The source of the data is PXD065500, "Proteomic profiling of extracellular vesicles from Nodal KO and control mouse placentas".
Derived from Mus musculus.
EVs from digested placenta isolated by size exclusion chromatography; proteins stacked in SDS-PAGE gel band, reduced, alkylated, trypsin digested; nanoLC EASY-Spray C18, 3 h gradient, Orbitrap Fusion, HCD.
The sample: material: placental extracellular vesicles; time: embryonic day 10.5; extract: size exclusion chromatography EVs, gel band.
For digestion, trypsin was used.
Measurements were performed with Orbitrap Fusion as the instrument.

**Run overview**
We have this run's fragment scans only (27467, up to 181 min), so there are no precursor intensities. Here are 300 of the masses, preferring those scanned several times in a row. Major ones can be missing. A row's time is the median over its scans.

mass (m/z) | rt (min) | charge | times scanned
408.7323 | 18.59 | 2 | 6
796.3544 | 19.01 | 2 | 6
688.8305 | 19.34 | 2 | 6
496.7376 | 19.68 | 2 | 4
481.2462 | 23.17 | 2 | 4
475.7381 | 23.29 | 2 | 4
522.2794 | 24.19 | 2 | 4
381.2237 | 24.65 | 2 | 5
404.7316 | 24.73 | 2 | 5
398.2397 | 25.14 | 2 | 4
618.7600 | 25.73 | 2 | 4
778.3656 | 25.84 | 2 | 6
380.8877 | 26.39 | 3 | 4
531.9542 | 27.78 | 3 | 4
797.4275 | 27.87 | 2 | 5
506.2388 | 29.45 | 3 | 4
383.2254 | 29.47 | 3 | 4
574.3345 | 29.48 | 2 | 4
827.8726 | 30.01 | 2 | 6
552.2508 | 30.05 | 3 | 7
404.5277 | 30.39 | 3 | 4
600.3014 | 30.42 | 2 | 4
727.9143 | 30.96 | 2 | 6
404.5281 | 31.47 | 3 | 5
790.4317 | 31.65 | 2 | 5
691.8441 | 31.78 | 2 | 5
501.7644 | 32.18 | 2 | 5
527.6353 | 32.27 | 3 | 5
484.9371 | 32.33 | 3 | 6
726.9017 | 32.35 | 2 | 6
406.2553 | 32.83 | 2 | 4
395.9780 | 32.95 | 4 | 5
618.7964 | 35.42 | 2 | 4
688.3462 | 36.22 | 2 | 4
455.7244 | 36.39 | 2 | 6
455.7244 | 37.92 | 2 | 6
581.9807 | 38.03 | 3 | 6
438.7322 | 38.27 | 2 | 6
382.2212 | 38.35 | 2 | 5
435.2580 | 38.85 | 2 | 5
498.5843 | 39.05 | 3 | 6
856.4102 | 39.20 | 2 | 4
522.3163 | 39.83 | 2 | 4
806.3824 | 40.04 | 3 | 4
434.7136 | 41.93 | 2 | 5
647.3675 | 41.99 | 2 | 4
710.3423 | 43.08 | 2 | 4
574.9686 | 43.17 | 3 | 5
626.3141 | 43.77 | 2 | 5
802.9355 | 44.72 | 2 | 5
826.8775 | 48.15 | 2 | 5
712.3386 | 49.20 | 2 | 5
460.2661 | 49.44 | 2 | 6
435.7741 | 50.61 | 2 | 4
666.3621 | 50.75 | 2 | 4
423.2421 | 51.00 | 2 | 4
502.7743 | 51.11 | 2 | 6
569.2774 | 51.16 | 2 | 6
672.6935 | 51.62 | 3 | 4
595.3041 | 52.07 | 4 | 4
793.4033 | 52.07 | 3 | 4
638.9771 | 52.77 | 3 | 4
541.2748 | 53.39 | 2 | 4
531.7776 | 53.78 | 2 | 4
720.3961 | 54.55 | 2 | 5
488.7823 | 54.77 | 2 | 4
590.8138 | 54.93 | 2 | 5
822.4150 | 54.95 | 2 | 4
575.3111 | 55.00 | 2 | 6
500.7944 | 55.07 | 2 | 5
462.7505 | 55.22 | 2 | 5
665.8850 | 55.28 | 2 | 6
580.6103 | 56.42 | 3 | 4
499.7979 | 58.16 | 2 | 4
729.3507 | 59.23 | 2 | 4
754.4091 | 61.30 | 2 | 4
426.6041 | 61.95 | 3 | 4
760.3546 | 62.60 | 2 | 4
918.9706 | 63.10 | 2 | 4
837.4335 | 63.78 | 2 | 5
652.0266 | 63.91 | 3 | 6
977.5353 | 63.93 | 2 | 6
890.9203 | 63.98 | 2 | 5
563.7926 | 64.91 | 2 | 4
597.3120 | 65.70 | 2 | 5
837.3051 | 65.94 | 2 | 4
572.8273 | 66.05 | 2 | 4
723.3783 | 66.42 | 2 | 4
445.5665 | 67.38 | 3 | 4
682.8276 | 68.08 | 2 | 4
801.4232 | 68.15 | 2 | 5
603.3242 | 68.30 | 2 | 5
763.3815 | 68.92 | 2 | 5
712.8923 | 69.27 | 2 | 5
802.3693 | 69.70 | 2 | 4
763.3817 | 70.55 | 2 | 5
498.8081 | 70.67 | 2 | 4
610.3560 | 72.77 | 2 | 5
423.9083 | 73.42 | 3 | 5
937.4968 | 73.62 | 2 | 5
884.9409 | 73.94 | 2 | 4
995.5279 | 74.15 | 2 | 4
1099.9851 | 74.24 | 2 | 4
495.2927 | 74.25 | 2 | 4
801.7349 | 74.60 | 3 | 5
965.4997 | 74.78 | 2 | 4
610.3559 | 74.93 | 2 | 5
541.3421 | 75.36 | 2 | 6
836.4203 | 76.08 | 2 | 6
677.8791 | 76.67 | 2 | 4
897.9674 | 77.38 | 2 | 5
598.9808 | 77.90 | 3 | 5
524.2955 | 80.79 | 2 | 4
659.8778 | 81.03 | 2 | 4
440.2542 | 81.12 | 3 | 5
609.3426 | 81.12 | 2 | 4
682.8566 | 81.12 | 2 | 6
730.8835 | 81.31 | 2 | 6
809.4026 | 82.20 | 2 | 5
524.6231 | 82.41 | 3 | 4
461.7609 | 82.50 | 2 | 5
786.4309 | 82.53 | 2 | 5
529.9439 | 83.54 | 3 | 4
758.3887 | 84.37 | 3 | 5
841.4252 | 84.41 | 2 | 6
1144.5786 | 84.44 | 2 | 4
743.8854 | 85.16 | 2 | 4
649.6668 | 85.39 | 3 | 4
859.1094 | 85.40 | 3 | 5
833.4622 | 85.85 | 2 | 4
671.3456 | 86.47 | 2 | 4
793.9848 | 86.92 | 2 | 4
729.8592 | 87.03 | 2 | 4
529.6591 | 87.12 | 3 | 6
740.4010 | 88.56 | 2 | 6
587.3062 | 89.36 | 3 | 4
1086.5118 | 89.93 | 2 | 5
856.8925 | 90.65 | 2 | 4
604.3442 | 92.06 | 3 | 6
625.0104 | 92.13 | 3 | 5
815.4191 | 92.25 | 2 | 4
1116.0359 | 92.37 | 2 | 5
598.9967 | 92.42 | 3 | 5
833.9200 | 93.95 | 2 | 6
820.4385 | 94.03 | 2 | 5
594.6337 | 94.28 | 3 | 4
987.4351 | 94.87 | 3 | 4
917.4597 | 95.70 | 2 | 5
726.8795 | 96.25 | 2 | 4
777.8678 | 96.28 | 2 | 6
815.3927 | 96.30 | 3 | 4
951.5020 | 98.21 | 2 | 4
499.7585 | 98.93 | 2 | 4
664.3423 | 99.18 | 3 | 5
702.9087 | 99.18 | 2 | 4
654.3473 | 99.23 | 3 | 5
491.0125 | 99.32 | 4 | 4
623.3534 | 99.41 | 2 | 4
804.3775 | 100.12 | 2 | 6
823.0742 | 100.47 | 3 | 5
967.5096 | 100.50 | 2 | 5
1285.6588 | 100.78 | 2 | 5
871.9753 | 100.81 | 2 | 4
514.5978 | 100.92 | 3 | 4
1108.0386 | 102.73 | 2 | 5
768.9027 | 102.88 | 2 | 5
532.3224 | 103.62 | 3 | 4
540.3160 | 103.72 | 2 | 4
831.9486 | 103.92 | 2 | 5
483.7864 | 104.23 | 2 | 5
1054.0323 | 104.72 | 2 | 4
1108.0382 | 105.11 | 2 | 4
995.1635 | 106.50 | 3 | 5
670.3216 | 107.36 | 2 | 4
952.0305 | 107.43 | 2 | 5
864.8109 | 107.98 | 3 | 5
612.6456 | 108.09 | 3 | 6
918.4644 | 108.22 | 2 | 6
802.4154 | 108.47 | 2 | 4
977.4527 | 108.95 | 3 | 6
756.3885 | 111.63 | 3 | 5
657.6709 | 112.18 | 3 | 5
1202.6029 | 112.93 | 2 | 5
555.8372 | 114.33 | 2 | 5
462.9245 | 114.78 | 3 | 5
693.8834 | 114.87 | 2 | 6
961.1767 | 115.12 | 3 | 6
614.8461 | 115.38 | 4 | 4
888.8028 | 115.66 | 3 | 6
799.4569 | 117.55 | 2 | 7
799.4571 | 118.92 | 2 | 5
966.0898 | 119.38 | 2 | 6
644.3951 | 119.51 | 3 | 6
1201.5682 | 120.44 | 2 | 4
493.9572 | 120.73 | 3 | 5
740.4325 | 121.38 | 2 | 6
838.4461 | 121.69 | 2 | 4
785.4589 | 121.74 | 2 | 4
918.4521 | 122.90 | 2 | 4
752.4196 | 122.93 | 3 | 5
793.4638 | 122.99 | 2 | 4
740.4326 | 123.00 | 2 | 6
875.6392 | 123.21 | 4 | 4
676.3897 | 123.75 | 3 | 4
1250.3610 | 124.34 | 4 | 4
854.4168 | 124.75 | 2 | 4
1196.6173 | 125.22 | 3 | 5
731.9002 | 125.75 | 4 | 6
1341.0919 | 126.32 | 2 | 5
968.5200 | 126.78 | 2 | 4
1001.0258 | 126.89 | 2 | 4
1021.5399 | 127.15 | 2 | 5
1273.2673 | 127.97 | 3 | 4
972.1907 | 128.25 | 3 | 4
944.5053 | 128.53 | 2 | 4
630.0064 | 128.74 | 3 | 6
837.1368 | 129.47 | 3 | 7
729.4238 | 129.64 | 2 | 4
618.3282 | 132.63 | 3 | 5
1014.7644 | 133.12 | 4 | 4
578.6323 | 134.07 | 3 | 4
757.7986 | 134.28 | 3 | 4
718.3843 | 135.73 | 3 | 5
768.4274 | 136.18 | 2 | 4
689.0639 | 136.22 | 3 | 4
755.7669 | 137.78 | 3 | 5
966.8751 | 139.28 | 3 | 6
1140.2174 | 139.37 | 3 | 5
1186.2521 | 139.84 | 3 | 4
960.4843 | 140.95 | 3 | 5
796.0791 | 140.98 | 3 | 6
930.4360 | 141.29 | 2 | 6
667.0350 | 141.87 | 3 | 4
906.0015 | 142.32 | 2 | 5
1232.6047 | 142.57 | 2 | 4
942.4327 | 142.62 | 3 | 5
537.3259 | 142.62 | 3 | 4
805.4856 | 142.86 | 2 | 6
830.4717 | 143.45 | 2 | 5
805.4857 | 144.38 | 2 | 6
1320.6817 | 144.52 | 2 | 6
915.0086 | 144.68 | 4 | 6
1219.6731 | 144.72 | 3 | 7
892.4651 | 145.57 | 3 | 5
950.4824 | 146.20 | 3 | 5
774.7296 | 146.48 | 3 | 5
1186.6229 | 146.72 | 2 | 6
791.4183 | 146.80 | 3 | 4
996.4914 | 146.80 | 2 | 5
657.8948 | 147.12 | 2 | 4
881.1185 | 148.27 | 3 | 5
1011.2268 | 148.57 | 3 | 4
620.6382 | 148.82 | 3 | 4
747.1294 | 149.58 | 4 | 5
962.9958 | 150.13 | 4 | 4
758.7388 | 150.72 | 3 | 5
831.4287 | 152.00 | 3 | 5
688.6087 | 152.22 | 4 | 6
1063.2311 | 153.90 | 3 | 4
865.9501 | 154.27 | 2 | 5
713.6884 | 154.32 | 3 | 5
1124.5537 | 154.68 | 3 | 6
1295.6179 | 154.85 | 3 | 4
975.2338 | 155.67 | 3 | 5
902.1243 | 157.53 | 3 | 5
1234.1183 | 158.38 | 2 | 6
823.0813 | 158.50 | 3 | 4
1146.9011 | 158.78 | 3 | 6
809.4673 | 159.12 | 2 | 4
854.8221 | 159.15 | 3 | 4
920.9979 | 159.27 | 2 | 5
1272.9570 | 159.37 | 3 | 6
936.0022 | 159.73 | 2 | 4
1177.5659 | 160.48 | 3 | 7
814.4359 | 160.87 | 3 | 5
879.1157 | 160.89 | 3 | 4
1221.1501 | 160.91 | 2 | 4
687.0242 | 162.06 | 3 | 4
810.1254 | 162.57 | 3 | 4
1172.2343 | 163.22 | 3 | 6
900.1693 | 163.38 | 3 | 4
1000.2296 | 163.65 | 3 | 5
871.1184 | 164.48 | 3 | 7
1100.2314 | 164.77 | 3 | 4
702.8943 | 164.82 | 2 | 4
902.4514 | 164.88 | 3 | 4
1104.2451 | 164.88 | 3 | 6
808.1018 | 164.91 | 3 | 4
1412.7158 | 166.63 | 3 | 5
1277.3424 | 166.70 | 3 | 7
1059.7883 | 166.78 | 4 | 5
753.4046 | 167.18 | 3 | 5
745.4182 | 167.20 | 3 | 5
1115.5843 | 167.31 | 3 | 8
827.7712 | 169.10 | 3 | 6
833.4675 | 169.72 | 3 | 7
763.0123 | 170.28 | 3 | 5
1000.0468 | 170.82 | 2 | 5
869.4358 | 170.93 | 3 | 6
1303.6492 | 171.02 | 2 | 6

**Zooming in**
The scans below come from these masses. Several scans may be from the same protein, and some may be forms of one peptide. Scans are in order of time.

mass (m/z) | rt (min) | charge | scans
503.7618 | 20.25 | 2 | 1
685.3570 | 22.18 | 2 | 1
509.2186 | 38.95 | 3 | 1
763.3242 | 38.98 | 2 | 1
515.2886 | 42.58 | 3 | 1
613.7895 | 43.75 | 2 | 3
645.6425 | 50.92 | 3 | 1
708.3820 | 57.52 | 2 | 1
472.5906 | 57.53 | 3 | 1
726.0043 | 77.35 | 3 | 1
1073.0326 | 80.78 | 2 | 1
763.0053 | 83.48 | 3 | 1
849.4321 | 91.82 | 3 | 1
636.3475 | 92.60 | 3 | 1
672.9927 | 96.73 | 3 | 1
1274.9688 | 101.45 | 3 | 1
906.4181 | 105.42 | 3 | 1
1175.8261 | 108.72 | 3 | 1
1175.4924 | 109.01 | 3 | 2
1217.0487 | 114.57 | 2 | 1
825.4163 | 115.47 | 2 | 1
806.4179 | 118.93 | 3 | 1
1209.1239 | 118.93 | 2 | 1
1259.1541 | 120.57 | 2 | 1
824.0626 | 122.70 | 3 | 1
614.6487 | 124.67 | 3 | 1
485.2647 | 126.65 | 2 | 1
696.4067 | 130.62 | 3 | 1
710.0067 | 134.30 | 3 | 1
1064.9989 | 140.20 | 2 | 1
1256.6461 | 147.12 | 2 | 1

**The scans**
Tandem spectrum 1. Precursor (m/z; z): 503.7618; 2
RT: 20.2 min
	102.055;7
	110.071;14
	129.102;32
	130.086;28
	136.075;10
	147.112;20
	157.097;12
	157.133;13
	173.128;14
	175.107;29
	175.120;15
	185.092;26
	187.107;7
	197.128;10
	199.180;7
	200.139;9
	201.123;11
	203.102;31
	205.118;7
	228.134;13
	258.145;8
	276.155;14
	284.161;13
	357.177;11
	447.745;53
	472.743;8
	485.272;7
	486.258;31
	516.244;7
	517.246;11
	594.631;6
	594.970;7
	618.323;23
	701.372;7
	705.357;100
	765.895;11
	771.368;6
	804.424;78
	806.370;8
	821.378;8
Rank 1: TTVSNSLER - very high
Fragment annotation: 175.12 = y1, 618.32 = y5, 705.36 = y6, 804.42 = y7, 203.10 = b2, 185.09 = b2-H2O, 284.16 = b3-H2O, 175.11 = a2, 173.13 = internal TV-CO, 187.11 = internal VS, 201.12 = internal TV, 102.06 = imm E

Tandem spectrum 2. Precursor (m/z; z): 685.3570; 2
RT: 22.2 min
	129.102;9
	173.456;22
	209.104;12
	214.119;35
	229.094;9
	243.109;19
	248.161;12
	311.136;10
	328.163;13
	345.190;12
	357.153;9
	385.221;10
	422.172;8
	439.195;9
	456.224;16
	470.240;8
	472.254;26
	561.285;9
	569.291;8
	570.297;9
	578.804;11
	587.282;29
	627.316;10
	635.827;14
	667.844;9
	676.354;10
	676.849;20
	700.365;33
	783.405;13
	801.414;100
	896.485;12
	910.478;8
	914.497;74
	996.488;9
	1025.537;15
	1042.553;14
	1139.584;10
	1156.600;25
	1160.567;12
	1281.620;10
Rank 1: VNNQLTLDSHTK - very high
Fragment annotation: 248.16 = y2, 385.22 = y3, 472.25 = y4, 587.28 = y5, 700.37 = y6, 801.41 = y7, 914.50 = y8, 1042.55 = y9, 1156.60 = y10, 578.80 = y10^2, 635.83 = y11^2, 214.12 = b2, 328.16 = b3, 456.22 = b4, 129.10 = y1-H2O, 896.49 = y8-H2O, 1025.54 = y9-NH3, 627.32 = y11-NH3^2, 311.14 = b3-NH3, 439.20 = b4-NH3, 676.35 = parent-H2O^2, 676.85 = parent-NH3^2, 229.09 = internal NN, 243.11 = internal NQ, 357.15 = internal NNQ, 470.24 = internal NNQL

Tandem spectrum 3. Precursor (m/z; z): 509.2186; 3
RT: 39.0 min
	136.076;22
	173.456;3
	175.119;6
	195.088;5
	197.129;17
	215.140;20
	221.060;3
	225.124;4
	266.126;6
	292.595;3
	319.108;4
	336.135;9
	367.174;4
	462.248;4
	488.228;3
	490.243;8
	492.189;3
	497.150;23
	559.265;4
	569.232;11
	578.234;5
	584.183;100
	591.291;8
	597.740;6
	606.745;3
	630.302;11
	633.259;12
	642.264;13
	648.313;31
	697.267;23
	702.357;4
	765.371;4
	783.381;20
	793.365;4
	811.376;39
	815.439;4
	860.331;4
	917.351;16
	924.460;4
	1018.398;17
Rank 1: ELAGHTGYLSC[+58.0055]C[+58.0055]R - high
Fragment annotation: 175.12 = y1, 336.14 = y2, 497.15 = y3, 584.18 = y4, 292.60 = y4^2, 697.27 = y5, 860.33 = y6, 917.35 = y7, 1018.40 = y8, 578.23 = y9^2, 606.75 = y10^2, 642.26 = y11^2, 319.11 = y2-NH3, 569.23 = y9-H2O^2, 597.74 = y10-H2O^2, 633.26 = y11-H2O^2, 225.12 = b2-H2O, 490.24 = b5-H2O, 591.29 = b6-H2O, 648.31 = b7-H2O, 811.38 = b8-H2O, 924.46 = b9-H2O, 215.14 = a2, 195.09 = internal GH, 266.13 = internal AGH, 367.17 = internal AGHT, 136.08 = imm Y

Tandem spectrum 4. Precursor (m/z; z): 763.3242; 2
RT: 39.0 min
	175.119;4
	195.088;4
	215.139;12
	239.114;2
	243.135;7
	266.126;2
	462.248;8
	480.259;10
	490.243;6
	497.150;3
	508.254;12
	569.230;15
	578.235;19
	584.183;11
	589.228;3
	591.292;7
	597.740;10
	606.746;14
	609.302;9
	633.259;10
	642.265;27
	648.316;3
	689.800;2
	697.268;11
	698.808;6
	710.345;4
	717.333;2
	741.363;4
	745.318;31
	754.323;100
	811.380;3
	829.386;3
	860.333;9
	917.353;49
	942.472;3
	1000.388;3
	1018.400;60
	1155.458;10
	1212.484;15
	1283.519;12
Same neutral mass as scan 3, at another charge and at about the same time. Shared peaks include that scan's y4, y5, y6, y7, y8, y9^2, y10^2 and y11^2.
Rank 1: ELAGHTGYLSC[+58.0055]C[+58.0055]R - high
Fragment annotation: 175.12 = y1, 497.15 = y3, 584.18 = y4, 697.27 = y5, 860.33 = y6, 917.35 = y7, 1018.40 = y8, 1155.46 = y9, 578.24 = y9^2, 1212.48 = y10, 606.75 = y10^2, 1283.52 = y11, 642.27 = y11^2, 698.81 = y12^2, 243.14 = b2, 508.25 = b5, 609.30 = b6, 829.39 = b8, 942.47 = b9, 1000.39 = y8-H2O, 569.23 = y9-H2O^2, 597.74 = y10-H2O^2, 633.26 = y11-H2O^2, 689.80 = y12-H2O^2, 490.24 = b5-H2O, 591.29 = b6-H2O, 648.32 = b7-H2O, 811.38 = b8-H2O, 215.14 = a2, 480.26 = a5, 754.32 = parent-H2O^2, 195.09 = internal GH, 239.11 = internal HT, 266.13 = internal AGH

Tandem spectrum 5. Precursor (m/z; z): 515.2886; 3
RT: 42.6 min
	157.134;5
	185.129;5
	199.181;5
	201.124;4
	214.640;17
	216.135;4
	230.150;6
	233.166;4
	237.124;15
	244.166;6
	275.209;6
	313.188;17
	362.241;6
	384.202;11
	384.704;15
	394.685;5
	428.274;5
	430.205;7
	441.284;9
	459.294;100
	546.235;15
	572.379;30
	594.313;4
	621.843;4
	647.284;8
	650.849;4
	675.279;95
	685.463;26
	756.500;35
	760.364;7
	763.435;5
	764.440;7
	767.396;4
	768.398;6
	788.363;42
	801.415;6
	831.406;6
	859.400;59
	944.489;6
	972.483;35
Rank 1: RVC[+58.0055]EEIAIIPSKK - high
Fragment annotation: 275.21 = y2, 362.24 = y3, 459.29 = y4, 230.15 = y4^2, 572.38 = y5, 685.46 = y6, 756.50 = y7, 546.24 = b4, 675.28 = b5, 788.36 = b6, 394.69 = b6^2, 859.40 = b7, 430.21 = b7^2, 972.48 = b8, 441.28 = y4-H2O, 647.28 = a5, 760.36 = a6, 831.41 = a7, 944.49 = a8, 157.13 = internal IA-CO, 185.13 = internal IA, 216.14 = internal SK, 313.19 = internal PSK

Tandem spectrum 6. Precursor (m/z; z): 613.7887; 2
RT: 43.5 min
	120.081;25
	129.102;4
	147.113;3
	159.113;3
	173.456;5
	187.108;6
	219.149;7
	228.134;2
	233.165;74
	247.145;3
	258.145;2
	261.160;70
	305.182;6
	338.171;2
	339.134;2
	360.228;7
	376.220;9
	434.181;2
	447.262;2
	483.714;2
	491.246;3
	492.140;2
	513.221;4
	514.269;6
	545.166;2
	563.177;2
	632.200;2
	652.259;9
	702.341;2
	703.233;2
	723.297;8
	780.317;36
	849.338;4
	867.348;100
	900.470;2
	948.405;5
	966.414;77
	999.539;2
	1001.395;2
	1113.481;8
Rank 1: LFVSGAC[+58.0055]DASAK - high
Fragment annotation: 147.11 = y1, 305.18 = y3, 376.22 = y4, 491.25 = y5, 652.26 = y6, 723.30 = y7, 780.32 = y8, 867.35 = y9, 434.18 = y9^2, 966.41 = y10, 483.71 = y10^2, 1113.48 = y11, 261.16 = b2, 360.23 = b3, 447.26 = b4, 129.10 = y1-H2O, 849.34 = y9-H2O, 948.41 = y10-H2O, 233.17 = a2, 159.11 = internal VS-CO, 187.11 = internal VS, 219.15 = internal FV-CO, 247.15 = internal FV, 120.08 = imm F

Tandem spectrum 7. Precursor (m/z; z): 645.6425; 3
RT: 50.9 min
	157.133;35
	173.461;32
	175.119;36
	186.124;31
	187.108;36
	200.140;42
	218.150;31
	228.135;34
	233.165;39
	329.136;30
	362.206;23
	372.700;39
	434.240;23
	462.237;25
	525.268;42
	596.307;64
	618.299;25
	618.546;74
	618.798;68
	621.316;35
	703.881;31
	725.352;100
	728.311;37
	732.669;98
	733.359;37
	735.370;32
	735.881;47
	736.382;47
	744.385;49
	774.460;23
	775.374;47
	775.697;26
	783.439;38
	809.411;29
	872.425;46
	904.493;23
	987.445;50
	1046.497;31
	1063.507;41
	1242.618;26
Rank 1: LNDKVYSQDFEAYNTK - high
Fragment annotation: 362.21 = y3, 525.27 = y4, 596.31 = y5, 725.35 = y6, 872.43 = y7, 987.45 = y8, 228.14 = b2, 1063.51 = b9, 1046.50 = b9-NH3, 200.14 = a2

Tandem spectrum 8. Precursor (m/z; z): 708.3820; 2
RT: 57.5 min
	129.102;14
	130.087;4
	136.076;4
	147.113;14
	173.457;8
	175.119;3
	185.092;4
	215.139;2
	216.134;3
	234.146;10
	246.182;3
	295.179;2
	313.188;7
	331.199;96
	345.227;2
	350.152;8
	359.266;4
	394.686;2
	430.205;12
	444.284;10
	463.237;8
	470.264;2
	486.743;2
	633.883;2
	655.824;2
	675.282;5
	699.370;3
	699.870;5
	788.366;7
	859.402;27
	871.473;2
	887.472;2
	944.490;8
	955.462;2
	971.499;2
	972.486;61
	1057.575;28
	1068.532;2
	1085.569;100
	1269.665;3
Against scan 5, the neutral mass is about 128.09 Da lighter. Shared peaks include that scan's b5, b6, b6^2, b7, b7^2 and b8. Shifted by that mass: scan 5's y2 to 147.11 (y1 here), y3 to 234.15 (y2 here), y4 to 331.20 (y3 here), y5 to 444.28 (y4 here).
Rank 1: RVC[+58.0055]EEIAIIPSK - high
Fragment annotation: 147.11 = y1, 234.15 = y2, 331.20 = y3, 444.28 = y4, 675.28 = b5, 788.37 = b6, 394.69 = b6^2, 859.40 = b7, 430.21 = b7^2, 972.49 = b8, 486.74 = b8^2, 1085.57 = b9, 1269.67 = b11, 129.10 = y1-H2O, 130.09 = y1-NH3, 216.13 = y2-H2O, 313.19 = y3-H2O, 955.46 = b8-NH3, 944.49 = a8, 1057.58 = a9, 699.87 = parent-NH3^2, 185.09 = internal PS

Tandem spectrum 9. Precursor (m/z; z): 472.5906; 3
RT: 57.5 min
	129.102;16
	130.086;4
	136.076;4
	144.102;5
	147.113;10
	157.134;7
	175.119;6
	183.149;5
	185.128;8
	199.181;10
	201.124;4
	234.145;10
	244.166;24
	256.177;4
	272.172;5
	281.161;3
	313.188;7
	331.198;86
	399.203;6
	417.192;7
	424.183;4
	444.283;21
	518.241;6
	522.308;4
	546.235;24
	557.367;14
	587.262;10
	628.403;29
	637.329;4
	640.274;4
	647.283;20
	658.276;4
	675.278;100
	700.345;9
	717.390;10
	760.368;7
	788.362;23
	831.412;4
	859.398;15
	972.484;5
The same neutral mass as scan 8, in a different charge state and at about the same time. Recurring here: that scan's b5, b6, b7, b8, y1, y2, y3 and y4.
Rank 1: RVC[+58.0055]EEIAIIPSK - high
Fragment annotation: 147.11 = y1, 234.15 = y2, 331.20 = y3, 444.28 = y4, 557.37 = y5, 628.40 = y6, 256.18 = b2, 417.19 = b3, 546.24 = b4, 675.28 = b5, 788.36 = b6, 859.40 = b7, 972.48 = b8, 129.10 = y1-H2O, 130.09 = y1-NH3, 313.19 = y3-H2O, 518.24 = a4, 647.28 = a5, 760.37 = a6, 831.41 = a7, 157.13 = internal IA-CO, 185.13 = internal IA

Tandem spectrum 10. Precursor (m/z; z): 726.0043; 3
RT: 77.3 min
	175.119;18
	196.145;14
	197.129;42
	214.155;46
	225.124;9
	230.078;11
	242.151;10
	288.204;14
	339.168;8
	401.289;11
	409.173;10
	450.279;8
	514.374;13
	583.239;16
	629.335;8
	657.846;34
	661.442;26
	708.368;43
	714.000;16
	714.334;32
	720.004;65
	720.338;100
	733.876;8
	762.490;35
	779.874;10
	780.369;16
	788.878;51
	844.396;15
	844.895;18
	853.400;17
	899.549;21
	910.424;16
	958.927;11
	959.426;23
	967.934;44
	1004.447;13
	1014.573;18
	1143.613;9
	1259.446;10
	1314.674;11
Rank 1: QIDNEC[+58.0055]TGNEDHTFLILR - high
Fragment annotation: 175.12 = y1, 288.20 = y2, 401.29 = y3, 514.37 = y4, 661.44 = y5, 762.49 = y6, 899.55 = y7, 450.28 = y7^2, 1014.57 = y8, 1143.61 = y9, 629.34 = y10^2, 1314.67 = y11, 657.85 = y11^2, 708.37 = y12^2, 788.88 = y13^2, 853.40 = y14^2, 910.42 = y15^2, 967.93 = y16^2, 242.15 = b2, 779.87 = y13-H2O^2, 780.37 = y13-NH3^2, 844.40 = y14-H2O^2, 958.93 = y16-H2O^2, 959.43 = y16-NH3^2, 225.12 = b2-NH3, 339.17 = b3-H2O, 583.24 = b5-NH3, 1259.45 = b11-H2O, 214.16 = a2, 720.00 = parent-H2O^3, 720.34 = parent-NH3^3, 230.08 = internal DN, 844.90 = y14-H2O^2 isotope

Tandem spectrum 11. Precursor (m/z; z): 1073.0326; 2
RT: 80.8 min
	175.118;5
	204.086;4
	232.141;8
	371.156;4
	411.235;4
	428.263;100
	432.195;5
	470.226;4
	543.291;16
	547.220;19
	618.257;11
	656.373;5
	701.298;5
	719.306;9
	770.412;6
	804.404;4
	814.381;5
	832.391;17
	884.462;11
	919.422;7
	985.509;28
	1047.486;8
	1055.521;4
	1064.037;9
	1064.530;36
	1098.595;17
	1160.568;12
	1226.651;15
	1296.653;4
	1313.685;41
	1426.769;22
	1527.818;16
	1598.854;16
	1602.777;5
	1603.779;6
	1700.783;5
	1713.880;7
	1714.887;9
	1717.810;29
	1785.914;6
Rank 1: KAC[+58.0055]ADATLSQITNNIDPVGR - high
Fragment annotation: 175.12 = y1, 232.14 = y2, 428.26 = y4, 543.29 = y5, 656.37 = y6, 770.41 = y7, 884.46 = y8, 985.51 = y9, 1098.60 = y10, 1226.65 = y11, 1313.69 = y12, 1426.77 = y13, 1527.82 = y14, 1598.85 = y15, 1713.88 = y16, 432.20 = b4, 547.22 = b5, 618.26 = b6, 719.31 = b7, 832.39 = b8, 919.42 = b9, 1047.49 = b10, 1160.57 = b11, 1602.78 = b15, 1717.81 = b16, 411.24 = y4-NH3, 1296.65 = y12-NH3, 701.30 = b7-H2O, 814.38 = b8-H2O, 1700.78 = b16-NH3, 804.40 = a8, 1064.04 = parent-H2O^2, 1064.53 = parent-NH3^2, 1603.78 = b15 isotope, 1714.89 = y16 isotope

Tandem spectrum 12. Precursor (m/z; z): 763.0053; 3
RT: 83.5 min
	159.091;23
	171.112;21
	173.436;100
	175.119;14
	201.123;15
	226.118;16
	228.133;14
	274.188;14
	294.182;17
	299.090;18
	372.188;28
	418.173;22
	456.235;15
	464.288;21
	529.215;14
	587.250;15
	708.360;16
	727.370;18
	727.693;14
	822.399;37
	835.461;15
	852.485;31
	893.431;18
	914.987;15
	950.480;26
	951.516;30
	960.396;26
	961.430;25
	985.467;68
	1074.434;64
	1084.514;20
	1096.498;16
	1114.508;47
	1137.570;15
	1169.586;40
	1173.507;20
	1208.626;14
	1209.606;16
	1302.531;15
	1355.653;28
Rank 1: GTLQHC[+58.0055]DFNVEYNEDGLFK - high
Fragment annotation: 294.18 = y2, 464.29 = y4, 708.36 = y6, 822.40 = y7, 985.47 = y8, 1114.51 = y9, 960.40 = b8, 1074.43 = b9, 1173.51 = b10, 587.25 = b10^2, 1302.53 = b11, 1096.50 = y9-H2O, 529.22 = b9-NH3^2

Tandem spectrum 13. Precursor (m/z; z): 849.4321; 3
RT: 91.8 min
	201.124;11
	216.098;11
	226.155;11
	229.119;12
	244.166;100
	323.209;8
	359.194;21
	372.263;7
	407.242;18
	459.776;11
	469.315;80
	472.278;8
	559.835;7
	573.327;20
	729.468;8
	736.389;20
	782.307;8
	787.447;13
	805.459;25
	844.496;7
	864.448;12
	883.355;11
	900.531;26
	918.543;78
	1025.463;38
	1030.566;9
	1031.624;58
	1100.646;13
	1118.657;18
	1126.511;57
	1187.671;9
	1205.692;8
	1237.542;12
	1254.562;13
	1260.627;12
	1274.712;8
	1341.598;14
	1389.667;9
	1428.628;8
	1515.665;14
Rank 1: GLVHPLSTLISSSQTC[+58.0055]QYTLDPK - high
Fragment annotation: 244.17 = y2, 359.19 = y3, 472.28 = y4, 573.33 = y5, 736.39 = y6, 864.45 = y7, 1025.46 = y8, 1126.51 = y9, 1254.56 = y10, 1341.60 = y11, 1428.63 = y12, 1515.67 = y13, 407.24 = b4, 805.46 = b8, 918.54 = b9, 459.78 = b9^2, 1031.62 = b10, 1118.66 = b11, 559.84 = b11^2, 1205.69 = b12, 226.16 = y2-H2O, 1237.54 = y10-NH3, 787.45 = b8-H2O, 900.53 = b9-H2O, 1100.65 = b11-H2O, 1187.67 = b12-H2O, 1274.71 = b13-H2O, 201.12 = internal LS, 216.10 = internal SQ, 229.12 = internal LD

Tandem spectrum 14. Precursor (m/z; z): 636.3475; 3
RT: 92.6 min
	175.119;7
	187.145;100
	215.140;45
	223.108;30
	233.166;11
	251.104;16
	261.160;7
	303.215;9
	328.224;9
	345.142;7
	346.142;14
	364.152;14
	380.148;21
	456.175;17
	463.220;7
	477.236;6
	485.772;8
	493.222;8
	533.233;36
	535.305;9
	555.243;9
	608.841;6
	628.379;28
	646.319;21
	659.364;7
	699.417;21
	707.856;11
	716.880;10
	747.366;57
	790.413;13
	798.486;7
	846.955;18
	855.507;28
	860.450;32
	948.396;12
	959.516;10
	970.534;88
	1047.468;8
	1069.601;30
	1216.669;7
Rank 1: TILFDTFVN(+0.98)GVAPVEKR - very high
Fragment annotation: 175.12 = y1, 303.22 = y2, 628.38 = y5, 699.42 = y6, 798.49 = y7, 855.51 = y8, 970.53 = y9, 485.77 = y9^2, 1069.60 = y10, 535.31 = y10^2, 1216.67 = y11, 608.84 = y11^2, 659.36 = y12^2, 716.88 = y13^2, 790.41 = y14^2, 846.96 = y15^2, 215.14 = b2, 328.22 = b3, 187.15 = a2, 233.17 = internal LF-CO, 261.16 = internal LF, 346.14 = internal FDT-H2O, 364.15 = internal FDT, 463.22 = internal DTFV, 477.24 = internal LFDT

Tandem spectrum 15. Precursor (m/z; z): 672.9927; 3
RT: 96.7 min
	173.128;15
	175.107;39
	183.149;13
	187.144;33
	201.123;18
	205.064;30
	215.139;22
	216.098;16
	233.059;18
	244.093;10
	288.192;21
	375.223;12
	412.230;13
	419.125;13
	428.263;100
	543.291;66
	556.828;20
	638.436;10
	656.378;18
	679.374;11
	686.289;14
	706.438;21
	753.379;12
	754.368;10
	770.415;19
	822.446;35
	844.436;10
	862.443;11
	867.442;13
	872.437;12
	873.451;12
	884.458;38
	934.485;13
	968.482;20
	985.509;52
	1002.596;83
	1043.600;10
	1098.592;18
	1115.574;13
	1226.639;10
Against scan 11, this peptide measures about 128.09 Da lighter. Recurring here: that scan's y4, y5, y6, y7, y8, y9, y10 and y11. Moved by the same mass: scan 11's b5 to 419.13 (b4 here).
Rank 1: AC[+58.0055]ADATLSQITNNIDPVGR - high
Fragment annotation: 428.26 = y4, 543.29 = y5, 656.38 = y6, 770.42 = y7, 884.46 = y8, 985.51 = y9, 1098.59 = y10, 1226.64 = y11, 233.06 = b2, 419.13 = b4, 753.38 = y7-NH3, 867.44 = y8-NH3, 968.48 = y9-NH3, 686.29 = b7-H2O, 205.06 = a2, 173.13 = internal LS-CO, 187.14 = internal TL-CO, 201.12 = internal LS, 215.14 = internal TL, 216.10 = internal SQ

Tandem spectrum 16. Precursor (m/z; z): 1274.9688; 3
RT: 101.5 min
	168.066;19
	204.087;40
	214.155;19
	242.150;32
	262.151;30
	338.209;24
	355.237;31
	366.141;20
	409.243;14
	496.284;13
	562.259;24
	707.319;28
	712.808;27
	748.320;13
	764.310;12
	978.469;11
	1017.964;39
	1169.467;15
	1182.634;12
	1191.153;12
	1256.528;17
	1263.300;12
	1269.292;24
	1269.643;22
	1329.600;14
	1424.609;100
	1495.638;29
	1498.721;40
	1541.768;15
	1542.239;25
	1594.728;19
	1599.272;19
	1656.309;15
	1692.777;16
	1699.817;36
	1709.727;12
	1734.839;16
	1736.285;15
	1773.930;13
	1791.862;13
Rank 1: QLIASLDSPQLSQVHGVIQVDVAPASGGSGFSDAGGDSR - high
Fragment annotation: 262.15 = y2, 562.26 = y6, 764.31 = y8, 1169.47 = y13, 1256.53 = y14, 1424.61 = y16, 712.81 = y16^2, 1495.64 = y17, 748.32 = y17^2, 1594.73 = y18, 1709.73 = y19, 1541.77 = y32^2, 1599.27 = y33^2, 1734.84 = y36^2, 242.15 = b2, 355.24 = b3, 1773.93 = b17, 1692.78 = y19-NH3, 338.21 = b3-NH3, 409.24 = b4-NH3, 496.28 = b5-NH3, 1191.15 = b23-H2O^2, 214.16 = a2, 1269.29 = parent-NH3^3, 1269.64 = parent-NH3^3 isotope

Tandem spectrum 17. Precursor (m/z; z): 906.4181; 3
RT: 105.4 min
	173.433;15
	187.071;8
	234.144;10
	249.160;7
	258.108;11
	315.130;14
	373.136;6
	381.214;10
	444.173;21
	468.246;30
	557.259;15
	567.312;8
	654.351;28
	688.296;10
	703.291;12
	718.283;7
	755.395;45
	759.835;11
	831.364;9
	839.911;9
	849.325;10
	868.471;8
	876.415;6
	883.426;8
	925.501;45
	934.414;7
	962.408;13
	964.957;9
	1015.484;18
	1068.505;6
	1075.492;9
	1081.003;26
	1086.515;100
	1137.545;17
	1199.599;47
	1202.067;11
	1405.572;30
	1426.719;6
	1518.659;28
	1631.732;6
Rank 1: ADQELMTYSHDNIIC[+58.0055]GITSVSFSK - high
Fragment annotation: 234.14 = y2, 381.21 = y3, 468.25 = y4, 567.31 = y5, 654.35 = y6, 755.40 = y7, 868.47 = y8, 925.50 = y9, 1086.52 = y10, 1199.60 = y11, 1426.72 = y13, 839.91 = y15^2, 883.43 = y16^2, 964.96 = y17^2, 1015.48 = y18^2, 1081.00 = y19^2, 1137.55 = y20^2, 1202.07 = y21^2, 187.07 = b2, 315.13 = b3, 444.17 = b4, 557.26 = b5, 688.30 = b6, 1405.57 = b12, 703.29 = b12^2, 1518.66 = b13, 759.84 = b13^2, 1631.73 = b14, 1068.51 = y10-H2O, 258.11 = internal QE, 373.14 = internal DQE

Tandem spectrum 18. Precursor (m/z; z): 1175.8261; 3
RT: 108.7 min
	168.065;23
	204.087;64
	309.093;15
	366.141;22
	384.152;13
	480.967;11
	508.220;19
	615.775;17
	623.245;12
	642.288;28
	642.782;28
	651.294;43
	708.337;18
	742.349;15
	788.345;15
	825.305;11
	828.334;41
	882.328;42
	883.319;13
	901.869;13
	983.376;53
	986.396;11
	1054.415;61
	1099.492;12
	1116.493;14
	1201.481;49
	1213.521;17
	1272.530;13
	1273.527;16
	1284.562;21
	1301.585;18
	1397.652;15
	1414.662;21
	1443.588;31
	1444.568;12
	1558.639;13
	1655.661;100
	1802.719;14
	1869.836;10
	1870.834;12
Rank 1: QTFTGHESDINAIC[+58.0055]FFPN[+0.9840]GNAFATGSDDATC[+58.0055]R selected as M+1 - moderate; or QTFTGHESDINAIC[+58.0055]FFPNGN[+0.9840]AFATGSDDATC[+58.0055]R selected as M+1 - very low
Fragment annotation (first sequence): 508.22 = y4, 623.25 = y5, 825.31 = y7, 882.33 = y8, 983.38 = y9, 1054.42 = y10, 1201.48 = y11, 1272.53 = y12, 1443.59 = y14, 1655.66 = y16, 828.33 = y16^2, 1802.72 = y17, 901.87 = y17^2, 1116.49 = b10, 615.78 = b11^2, 1301.59 = b12, 651.29 = b12^2, 1414.66 = b13, 788.35 = b14^2, 986.40 = b9-NH3, 1213.52 = b11-NH3, 1284.56 = b12-NH3, 642.29 = b12-H2O^2, 642.78 = b12-NH3^2, 309.09 = internal C[+58.0055]F, 384.15 = internal PN[+0.9840]GN, 883.32 = y8 isotope, 1273.53 = y12 isotope, 1444.57 = y14 isotope

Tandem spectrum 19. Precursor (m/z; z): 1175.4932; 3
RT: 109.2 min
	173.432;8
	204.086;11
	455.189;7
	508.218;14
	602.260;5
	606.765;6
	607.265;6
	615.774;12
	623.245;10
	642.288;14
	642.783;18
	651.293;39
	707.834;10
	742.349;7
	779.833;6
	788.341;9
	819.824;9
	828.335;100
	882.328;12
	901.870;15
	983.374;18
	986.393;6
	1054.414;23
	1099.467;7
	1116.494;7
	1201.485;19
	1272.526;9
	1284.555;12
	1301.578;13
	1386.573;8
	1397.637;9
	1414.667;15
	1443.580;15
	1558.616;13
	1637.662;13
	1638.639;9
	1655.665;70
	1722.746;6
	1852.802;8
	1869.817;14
Rank 1: QTFTGHESDINAIC[+58.0055]FFPN[+0.9840]GNAFATGSDDATC[+58.0055]R - low
Fragment annotation: 508.22 = y4, 623.25 = y5, 882.33 = y8, 983.37 = y9, 1054.41 = y10, 1201.49 = y11, 1272.53 = y12, 1386.57 = y13, 1443.58 = y14, 1558.62 = y15, 1655.67 = y16, 828.34 = y16^2, 901.87 = y17^2, 1116.49 = b10, 615.77 = b11^2, 1301.58 = b12, 651.29 = b12^2, 1414.67 = b13, 707.83 = b13^2, 788.34 = b14^2, 1722.75 = b15, 1869.82 = b16, 1637.66 = y16-H2O, 1638.64 = y16-NH3, 819.82 = y16-NH3^2, 986.39 = b9-NH3, 1099.47 = b10-NH3, 606.77 = b11-H2O^2, 607.27 = b11-NH3^2, 1284.56 = b12-NH3, 642.29 = b12-H2O^2, 642.78 = b12-NH3^2, 1397.64 = b13-NH3, 1852.80 = b16-NH3, 455.19 = internal PN[+0.9840]GNA, 602.26 = internal PN[+0.9840]GNAF

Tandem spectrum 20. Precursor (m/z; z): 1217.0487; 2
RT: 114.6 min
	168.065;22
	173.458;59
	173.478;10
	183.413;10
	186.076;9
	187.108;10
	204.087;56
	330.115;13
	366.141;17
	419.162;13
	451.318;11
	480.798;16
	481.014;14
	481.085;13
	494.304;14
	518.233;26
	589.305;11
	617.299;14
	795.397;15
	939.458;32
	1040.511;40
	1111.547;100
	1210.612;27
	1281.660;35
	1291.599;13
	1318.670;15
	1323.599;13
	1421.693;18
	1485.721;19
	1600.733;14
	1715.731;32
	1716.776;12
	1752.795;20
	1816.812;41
Rank 1: VSC[+58.0055]LGVTDDGM[+15.9949]AVATGSWDSFLK - high
Fragment annotation: 494.30 = y4, 795.40 = y6, 939.46 = y8, 1040.51 = y9, 1111.55 = y10, 1210.61 = y11, 1281.66 = y12, 1485.72 = y14, 1600.73 = y15, 1715.73 = y16, 1816.81 = y17, 187.11 = b2, 518.23 = b5, 617.30 = b6, 1421.69 = y14-CH4SO, 1752.80 = y17-CH4SO, 330.12 = b3-H2O, 589.31 = a6, 419.16 = internal SC[+58.0055]LG

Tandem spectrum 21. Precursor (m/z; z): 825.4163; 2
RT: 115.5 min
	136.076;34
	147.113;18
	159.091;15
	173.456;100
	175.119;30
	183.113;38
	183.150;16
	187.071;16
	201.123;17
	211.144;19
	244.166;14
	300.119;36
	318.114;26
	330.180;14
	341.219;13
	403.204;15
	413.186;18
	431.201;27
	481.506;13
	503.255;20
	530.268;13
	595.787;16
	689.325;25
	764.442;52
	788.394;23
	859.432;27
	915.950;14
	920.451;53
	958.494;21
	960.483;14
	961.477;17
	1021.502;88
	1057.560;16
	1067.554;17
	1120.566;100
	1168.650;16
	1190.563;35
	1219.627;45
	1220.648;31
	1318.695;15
Rank 1: EGMLVVTGVDLLC[+58.0055]SR - high
Fragment annotation: 175.12 = y1, 920.45 = y8, 1021.50 = y9, 1120.57 = y10, 1219.63 = y11, 187.07 = b2, 318.11 = b3, 431.20 = b4, 530.27 = b5, 413.19 = b4-H2O, 403.20 = a4, 1220.65 = y11 isotope

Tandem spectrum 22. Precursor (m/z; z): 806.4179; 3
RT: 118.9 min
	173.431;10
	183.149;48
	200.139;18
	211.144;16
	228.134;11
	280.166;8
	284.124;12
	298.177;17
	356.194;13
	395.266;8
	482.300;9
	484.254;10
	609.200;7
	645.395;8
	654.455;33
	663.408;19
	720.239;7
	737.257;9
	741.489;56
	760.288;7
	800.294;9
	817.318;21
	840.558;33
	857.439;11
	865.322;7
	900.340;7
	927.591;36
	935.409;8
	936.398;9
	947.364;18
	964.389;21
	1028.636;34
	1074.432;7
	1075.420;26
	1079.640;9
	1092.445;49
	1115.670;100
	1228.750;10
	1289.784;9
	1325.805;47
Rank 1: NLQQC[+58.0055]DGFQPISTSVSPLALIK - high
Fragment annotation: 654.46 = y6, 741.49 = y7, 840.56 = y8, 927.59 = y9, 1028.64 = y10, 1115.67 = y11, 1228.75 = y12, 1325.81 = y13, 663.41 = y13^2, 228.13 = b2, 356.19 = b3, 484.25 = b4, 760.29 = b6, 817.32 = b7, 964.39 = b8, 1092.45 = b9, 800.29 = b7-NH3, 947.36 = b8-NH3, 1074.43 = b9-H2O, 1075.42 = b9-NH3, 200.14 = a2, 936.40 = a8, 183.15 = internal PI-CO, 211.14 = internal PI, 280.17 = internal PIS-H2O, 298.18 = internal PIS, 395.27 = internal PLAL

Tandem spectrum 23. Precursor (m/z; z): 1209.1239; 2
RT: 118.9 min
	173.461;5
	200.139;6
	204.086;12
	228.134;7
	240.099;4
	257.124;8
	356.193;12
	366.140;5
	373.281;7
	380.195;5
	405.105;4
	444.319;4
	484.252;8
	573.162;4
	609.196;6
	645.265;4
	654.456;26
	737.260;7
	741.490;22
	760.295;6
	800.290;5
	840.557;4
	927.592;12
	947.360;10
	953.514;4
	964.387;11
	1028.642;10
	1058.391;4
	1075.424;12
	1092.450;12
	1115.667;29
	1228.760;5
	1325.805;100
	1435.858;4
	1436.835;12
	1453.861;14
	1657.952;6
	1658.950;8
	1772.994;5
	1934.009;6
Same neutral mass as scan 22, at another charge and at about the same time. The peaks in common include scan 22's y6, y7, y8, y9, y10, y11, y12 and y13.
Rank 1: NLQQC[+58.0055]DGFQPISTSVSPLALIK - high
Fragment annotation: 373.28 = y3, 444.32 = y4, 654.46 = y6, 741.49 = y7, 840.56 = y8, 927.59 = y9, 1028.64 = y10, 1115.67 = y11, 1228.76 = y12, 1325.81 = y13, 1453.86 = y14, 1657.95 = y16, 1772.99 = y17, 1934.01 = y18, 228.13 = b2, 356.19 = b3, 484.25 = b4, 645.27 = b5, 760.30 = b6, 964.39 = b8, 1092.45 = b9, 1435.86 = y14-H2O, 1436.84 = y14-NH3, 800.29 = b7-NH3, 947.36 = b8-NH3, 1075.42 = b9-NH3, 200.14 = a2, 257.12 = internal QQ, 405.11 = internal QC[+58.0055]D, 1658.95 = y16 isotope

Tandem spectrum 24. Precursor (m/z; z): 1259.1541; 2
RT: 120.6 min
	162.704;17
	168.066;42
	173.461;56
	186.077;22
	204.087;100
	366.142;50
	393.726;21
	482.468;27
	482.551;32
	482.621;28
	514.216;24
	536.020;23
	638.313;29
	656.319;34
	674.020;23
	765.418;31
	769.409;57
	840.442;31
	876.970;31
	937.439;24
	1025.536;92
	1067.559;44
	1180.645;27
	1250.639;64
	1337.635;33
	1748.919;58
Rank 1: NFVASHIANILNSEELYVQDLK - high
Fragment annotation: 765.42 = y6, 1337.64 = y11, 1748.92 = y15, 656.32 = b6, 769.41 = b7, 840.44 = b8, 1067.56 = b10, 1180.65 = b11, 876.97 = b16^2, 638.31 = b6-H2O, 937.44 = b9-NH3, 1250.64 = parent-NH3^2

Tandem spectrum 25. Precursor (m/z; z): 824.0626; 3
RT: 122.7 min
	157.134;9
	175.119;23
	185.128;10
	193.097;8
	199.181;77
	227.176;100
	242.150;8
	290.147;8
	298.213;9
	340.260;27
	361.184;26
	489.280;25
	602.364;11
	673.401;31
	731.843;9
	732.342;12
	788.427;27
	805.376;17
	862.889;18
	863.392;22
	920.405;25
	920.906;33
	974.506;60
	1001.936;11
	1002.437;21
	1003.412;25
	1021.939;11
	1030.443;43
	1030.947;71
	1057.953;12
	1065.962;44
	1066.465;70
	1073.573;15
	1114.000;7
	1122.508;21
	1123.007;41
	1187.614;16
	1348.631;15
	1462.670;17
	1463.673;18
Rank 1: LLLAGYDDFNC[+58.0055]NVWDALKADR - high
Fragment annotation: 175.12 = y1, 290.15 = y2, 361.18 = y3, 489.28 = y4, 602.36 = y5, 673.40 = y6, 788.43 = y7, 974.51 = y8, 1073.57 = y9, 1187.61 = y10, 1348.63 = y11, 1462.67 = y12, 731.84 = y12^2, 805.38 = y13^2, 862.89 = y14^2, 920.41 = y15^2, 1001.94 = y16^2, 1030.44 = y17^2, 1065.96 = y18^2, 227.18 = b2, 340.26 = b3, 1021.94 = y17-NH3^2, 1114.00 = y19-NH3^2, 199.18 = a2, 157.13 = internal LA-CO, 185.13 = internal LA, 242.15 = internal LAG, 298.21 = internal LLA, 732.34 = y12^2 isotope, 863.39 = y14^2 isotope, 920.91 = y15^2 isotope, 1002.44 = y16^2 isotope, 1030.95 = y17^2 isotope, 1066.47 = y18^2 isotope, 1463.67 = y12 isotope

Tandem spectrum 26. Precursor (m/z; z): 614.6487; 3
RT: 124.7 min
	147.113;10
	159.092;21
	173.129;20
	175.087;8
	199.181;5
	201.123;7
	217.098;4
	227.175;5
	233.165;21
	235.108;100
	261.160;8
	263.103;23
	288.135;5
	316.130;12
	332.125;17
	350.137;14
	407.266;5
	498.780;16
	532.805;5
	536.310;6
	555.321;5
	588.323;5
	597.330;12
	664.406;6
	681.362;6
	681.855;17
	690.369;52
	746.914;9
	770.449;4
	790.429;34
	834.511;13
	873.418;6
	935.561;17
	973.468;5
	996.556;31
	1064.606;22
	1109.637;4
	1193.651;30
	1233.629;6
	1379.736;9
Rank 1: DFSIWEETGLKEFLK - very high
Fragment annotation: 147.11 = y1, 407.27 = y3, 536.31 = y4, 664.41 = y5, 834.51 = y7, 935.56 = y8, 1064.61 = y9, 532.81 = y9^2, 1193.65 = y10, 597.33 = y10^2, 1379.74 = y11, 690.37 = y11^2, 746.91 = y12^2, 790.43 = y13^2, 263.10 = b2, 350.14 = b3, 588.32 = y10-H2O^2, 681.36 = y11-H2O^2, 681.86 = y11-NH3^2, 332.13 = b3-H2O, 235.11 = a2, 173.13 = internal SI-CO, 201.12 = internal SI, 233.17 = internal FL-CO, 261.16 = internal FL, 288.14 = internal WE-CO, 316.13 = internal WE, 159.09 = imm W

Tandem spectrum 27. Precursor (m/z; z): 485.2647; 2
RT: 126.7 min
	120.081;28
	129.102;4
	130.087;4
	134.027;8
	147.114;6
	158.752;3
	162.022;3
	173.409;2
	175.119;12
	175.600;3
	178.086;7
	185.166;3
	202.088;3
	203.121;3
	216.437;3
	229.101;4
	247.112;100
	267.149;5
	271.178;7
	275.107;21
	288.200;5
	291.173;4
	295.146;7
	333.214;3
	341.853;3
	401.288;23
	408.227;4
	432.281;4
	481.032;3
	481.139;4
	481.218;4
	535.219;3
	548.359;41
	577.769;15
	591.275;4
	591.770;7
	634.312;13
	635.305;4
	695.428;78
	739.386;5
Rank 1: C[+58.0055]LFFLLR - high
Fragment annotation: 175.12 = y1, 288.20 = y2, 401.29 = y3, 548.36 = y4, 695.43 = y5, 275.11 = b2, 271.18 = y2-NH3, 134.03 = a1, 247.11 = a2, 267.15 = internal FF-CO, 295.15 = internal FF, 408.23 = internal LFF, 120.08 = imm F

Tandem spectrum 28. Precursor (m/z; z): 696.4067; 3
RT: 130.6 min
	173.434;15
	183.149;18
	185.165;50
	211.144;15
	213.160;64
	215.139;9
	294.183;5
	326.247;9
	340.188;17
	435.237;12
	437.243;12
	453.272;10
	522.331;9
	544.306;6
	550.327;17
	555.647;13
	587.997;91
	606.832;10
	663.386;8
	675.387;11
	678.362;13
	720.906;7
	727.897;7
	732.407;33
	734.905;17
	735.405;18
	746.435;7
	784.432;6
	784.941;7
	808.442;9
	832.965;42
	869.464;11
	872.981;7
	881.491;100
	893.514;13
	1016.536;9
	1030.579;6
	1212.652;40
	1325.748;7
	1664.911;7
Rank 1: LVLPPLELPVFHGPGNLFK - very high
Fragment annotation: 294.18 = y2, 675.39 = y6, 732.41 = y7, 869.46 = y8, 435.24 = y8^2, 1016.54 = y9, 1212.65 = y11, 606.83 = y11^2, 1325.75 = y12, 727.90 = y13^2, 784.43 = y14^2, 1664.91 = y15, 832.97 = y15^2, 881.49 = y16^2, 588.00 = y16^3, 213.16 = b2, 326.25 = b3, 872.98 = y16-NH3^2, 746.44 = b14-H2O^2, 185.17 = a2, 183.15 = internal LP-CO, 211.14 = internal LP, 340.19 = internal PLE, 437.24 = internal PPLE, 453.27 = internal PLEL, 550.33 = internal PPLEL, 784.94 = y14^2 isotope

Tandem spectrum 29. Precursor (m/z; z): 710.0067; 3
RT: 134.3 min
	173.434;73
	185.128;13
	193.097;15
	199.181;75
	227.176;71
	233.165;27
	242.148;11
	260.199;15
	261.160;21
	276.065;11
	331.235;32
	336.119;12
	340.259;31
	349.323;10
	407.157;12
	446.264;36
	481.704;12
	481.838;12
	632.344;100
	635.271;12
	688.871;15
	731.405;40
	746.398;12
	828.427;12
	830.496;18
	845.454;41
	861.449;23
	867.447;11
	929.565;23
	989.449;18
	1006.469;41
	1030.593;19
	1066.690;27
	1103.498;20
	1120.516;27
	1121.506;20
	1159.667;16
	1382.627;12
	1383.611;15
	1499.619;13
Compared with scan 25, the neutral mass is about 342.17 Da lighter. The peaks in common include scan 25's b2 and b3. Shifted by that mass: that scan's y5 to 260.20 (y2 here), y6 to 331.24 (y3 here), y7 to 446.26 (y4 here), y8 to 632.34 (y5 here), y9 to 731.41 (y6 here).
Rank 1: LLLAGYDDFNC[+58.0055]NVWDALK - high
Fragment annotation: 260.20 = y2, 331.24 = y3, 446.26 = y4, 632.34 = y5, 731.41 = y6, 845.45 = y7, 1006.47 = y8, 1120.52 = y9, 1382.63 = y11, 227.18 = b2, 340.26 = b3, 746.40 = b7, 861.45 = b8, 828.43 = y7-NH3, 989.45 = y8-NH3, 1103.50 = y9-NH3, 199.18 = a2, 185.13 = internal LA, 242.15 = internal LAG, 276.07 = internal NC[+58.0055], 336.12 = internal GYD, 407.16 = internal AGYD, 1121.51 = y9 isotope, 1383.61 = y11 isotope

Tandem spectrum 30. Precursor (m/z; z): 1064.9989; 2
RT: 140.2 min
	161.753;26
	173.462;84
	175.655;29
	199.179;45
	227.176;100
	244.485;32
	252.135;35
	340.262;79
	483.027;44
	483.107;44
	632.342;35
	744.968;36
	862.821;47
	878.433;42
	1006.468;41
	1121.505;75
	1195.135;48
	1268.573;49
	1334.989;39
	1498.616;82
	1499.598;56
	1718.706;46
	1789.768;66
Relative to scan 29, this peptide measures about 0.98 Da heavier. Recurring here: that scan's b2, b3, y5 and y8. Shifted by that mass: scan 29's y9 to 1121.51.
Rank 1: LLLAGYDDFN[+0.9840]C[+58.0055]NVWDALK - high
Fragment annotation: 632.34 = y5, 1006.47 = y8, 1121.51 = y9, 1268.57 = y10, 1498.62 = y12, 1718.71 = y14, 1789.77 = y15, 227.18 = b2, 340.26 = b3, 199.18 = a2, 1499.60 = y12 isotope

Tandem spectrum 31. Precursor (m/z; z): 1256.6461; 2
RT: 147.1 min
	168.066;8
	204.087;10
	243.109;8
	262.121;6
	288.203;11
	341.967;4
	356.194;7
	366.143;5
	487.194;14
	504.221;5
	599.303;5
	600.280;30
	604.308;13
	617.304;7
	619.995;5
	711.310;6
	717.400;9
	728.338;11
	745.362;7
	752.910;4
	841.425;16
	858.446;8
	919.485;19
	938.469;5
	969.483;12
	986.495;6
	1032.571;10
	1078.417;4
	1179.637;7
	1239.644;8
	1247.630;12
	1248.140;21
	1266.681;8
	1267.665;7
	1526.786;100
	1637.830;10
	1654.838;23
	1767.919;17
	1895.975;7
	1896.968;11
Rank 1: QNFNLQLQPYSFITTLSNDLR - very high
Fragment annotation: 288.20 = y2, 604.31 = y5, 919.49 = y8, 1032.57 = y9, 1179.64 = y10, 1526.79 = y13, 1654.84 = y14, 1767.92 = y15, 1895.98 = y16, 243.11 = b2, 504.22 = b4, 617.30 = b5, 745.36 = b6, 858.45 = b7, 1637.83 = y14-NH3, 487.19 = b4-NH3, 600.28 = b5-NH3, 728.34 = b6-NH3, 841.43 = b7-NH3, 969.48 = b8-NH3, 1247.63 = parent-H2O^2, 1248.14 = parent-NH3^2, 262.12 = internal NF, 356.19 = internal NLQ, 1896.97 = y16 isotope

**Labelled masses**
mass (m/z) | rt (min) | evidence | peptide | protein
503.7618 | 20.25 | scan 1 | TTVSNSLER | Apob
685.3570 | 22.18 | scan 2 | VNNQLTLDSHTK | Apob
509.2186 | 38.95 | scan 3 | ELAGHTGYLSC[+58.0055]C[+58.0055]R | Gnb1
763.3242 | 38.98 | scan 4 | ELAGHTGYLSC[+58.0055]C[+58.0055]R | Gnb1
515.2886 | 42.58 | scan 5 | RVC[+58.0055]EEIAIIPSKK | Rps17
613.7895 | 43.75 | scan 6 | LFVSGAC[+58.0055]DASAK | Gnb1
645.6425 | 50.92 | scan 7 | LNDKVYSQDFEAYNTK | Apob
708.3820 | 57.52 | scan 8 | RVC[+58.0055]EEIAIIPSK | Rps17
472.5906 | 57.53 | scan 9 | RVC[+58.0055]EEIAIIPSK | Rps17
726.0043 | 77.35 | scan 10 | QIDNEC[+58.0055]TGNEDHTFLILR | Apob
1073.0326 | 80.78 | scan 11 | KAC[+58.0055]ADATLSQITNNIDPVGR | Gnb1
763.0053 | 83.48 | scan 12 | GTLQHC[+58.0055]DFNVEYNEDGLFK | Apob
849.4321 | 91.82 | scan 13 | GLVHPLSTLISSSQTC[+58.0055]QYTLDPK | Apob
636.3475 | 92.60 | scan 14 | TILFDTFVN(+0.98)GVAPVEKR | Apob
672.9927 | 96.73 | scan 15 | AC[+58.0055]ADATLSQITNNIDPVGR | Gnb1
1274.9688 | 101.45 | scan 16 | QLIASLDSPQLSQVHGVIQVDVAPASGGSGFSDAGGDSR | Tgm1
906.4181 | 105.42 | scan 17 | ADQELMTYSHDNIIC[+58.0055]GITSVSFSK | Gnb1
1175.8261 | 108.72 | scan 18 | QTFTGHESDINAIC[+58.0055]FFPN[+0.9840]GNAFATGSDDATC[+58.0055]R selected as M+1 (uncertain) | Gnb1
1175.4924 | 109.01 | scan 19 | QTFTGHESDINAIC[+58.0055]FFPN[+0.9840]GNAFATGSDDATC[+58.0055]R (only a guess) | Gnb1, if the peptide is right
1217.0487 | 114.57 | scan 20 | VSC[+58.0055]LGVTDDGM[+15.9949]AVATGSWDSFLK | Gnb1 (or a close relative)
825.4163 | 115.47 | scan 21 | EGMLVVTGVDLLC[+58.0055]SR | Tgm1
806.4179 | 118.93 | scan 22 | NLQQC[+58.0055]DGFQPISTSVSPLALIK | Apob
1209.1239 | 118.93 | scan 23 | NLQQC[+58.0055]DGFQPISTSVSPLALIK | Apob
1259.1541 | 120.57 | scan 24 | NFVASHIANILNSEELYVQDLK | Apob
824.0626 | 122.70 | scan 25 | LLLAGYDDFNC[+58.0055]NVWDALKADR | Gnb1
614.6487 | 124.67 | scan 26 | DFSIWEETGLKEFLK | Apob
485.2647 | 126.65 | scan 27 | C[+58.0055]LFFLLR | Wdr3
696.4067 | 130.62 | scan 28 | LVLPPLELPVFHGPGNLFK | Apob
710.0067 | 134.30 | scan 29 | LLLAGYDDFNC[+58.0055]NVWDALK | Gnb1
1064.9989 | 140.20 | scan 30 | LLLAGYDDFN[+0.9840]C[+58.0055]NVWDALK | Gnb1
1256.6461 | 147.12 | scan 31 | QNFNLQLQPYSFITTLSNDLR | Apob

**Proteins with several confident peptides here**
- Scans 1, 2, 7, 10, 12, 13, 14, 22, 23, 24, 26, 28 and 31: 12 peptides of Apolipoprotein B-100 (Apob, E9Q414). These scans cover residues 208-252, 473-490, 542-558, 591-612, 1782-1802, 1988-2003, 2474-2482, 2871-2882, 3143-3157, 3291-3309 and 3912-3930 of its 4505 residues.
- Scans 3, 4, 6, 11, 15, 17, 18, 20, 25, 29 and 30: 9 peptides of Guanine nucleotide-binding protein G(I)/G(S)/G(T) subunit beta-1 (Gnb1, P62874). These scans cover residues 23-42, 138-150, 198-209, 220-251, 257-280, 284-304 and 315-337 of its 340 residues. 1 of the peptides could also come from a close relative. Scan 19 may belong here too.
- Scans 5, 8 and 9: 2 peptides of Small ribosomal subunit protein eS17 (Rps17, P63276). These scans cover residues 33-45 of its 135 residues.
- Scans 16 and 21: 2 peptides of Protein-glutamine gamma-glutamyltransferase K (Tgm1, Q9JLF6). These scans cover residues 106-120 and 764-802 of its 815 residues.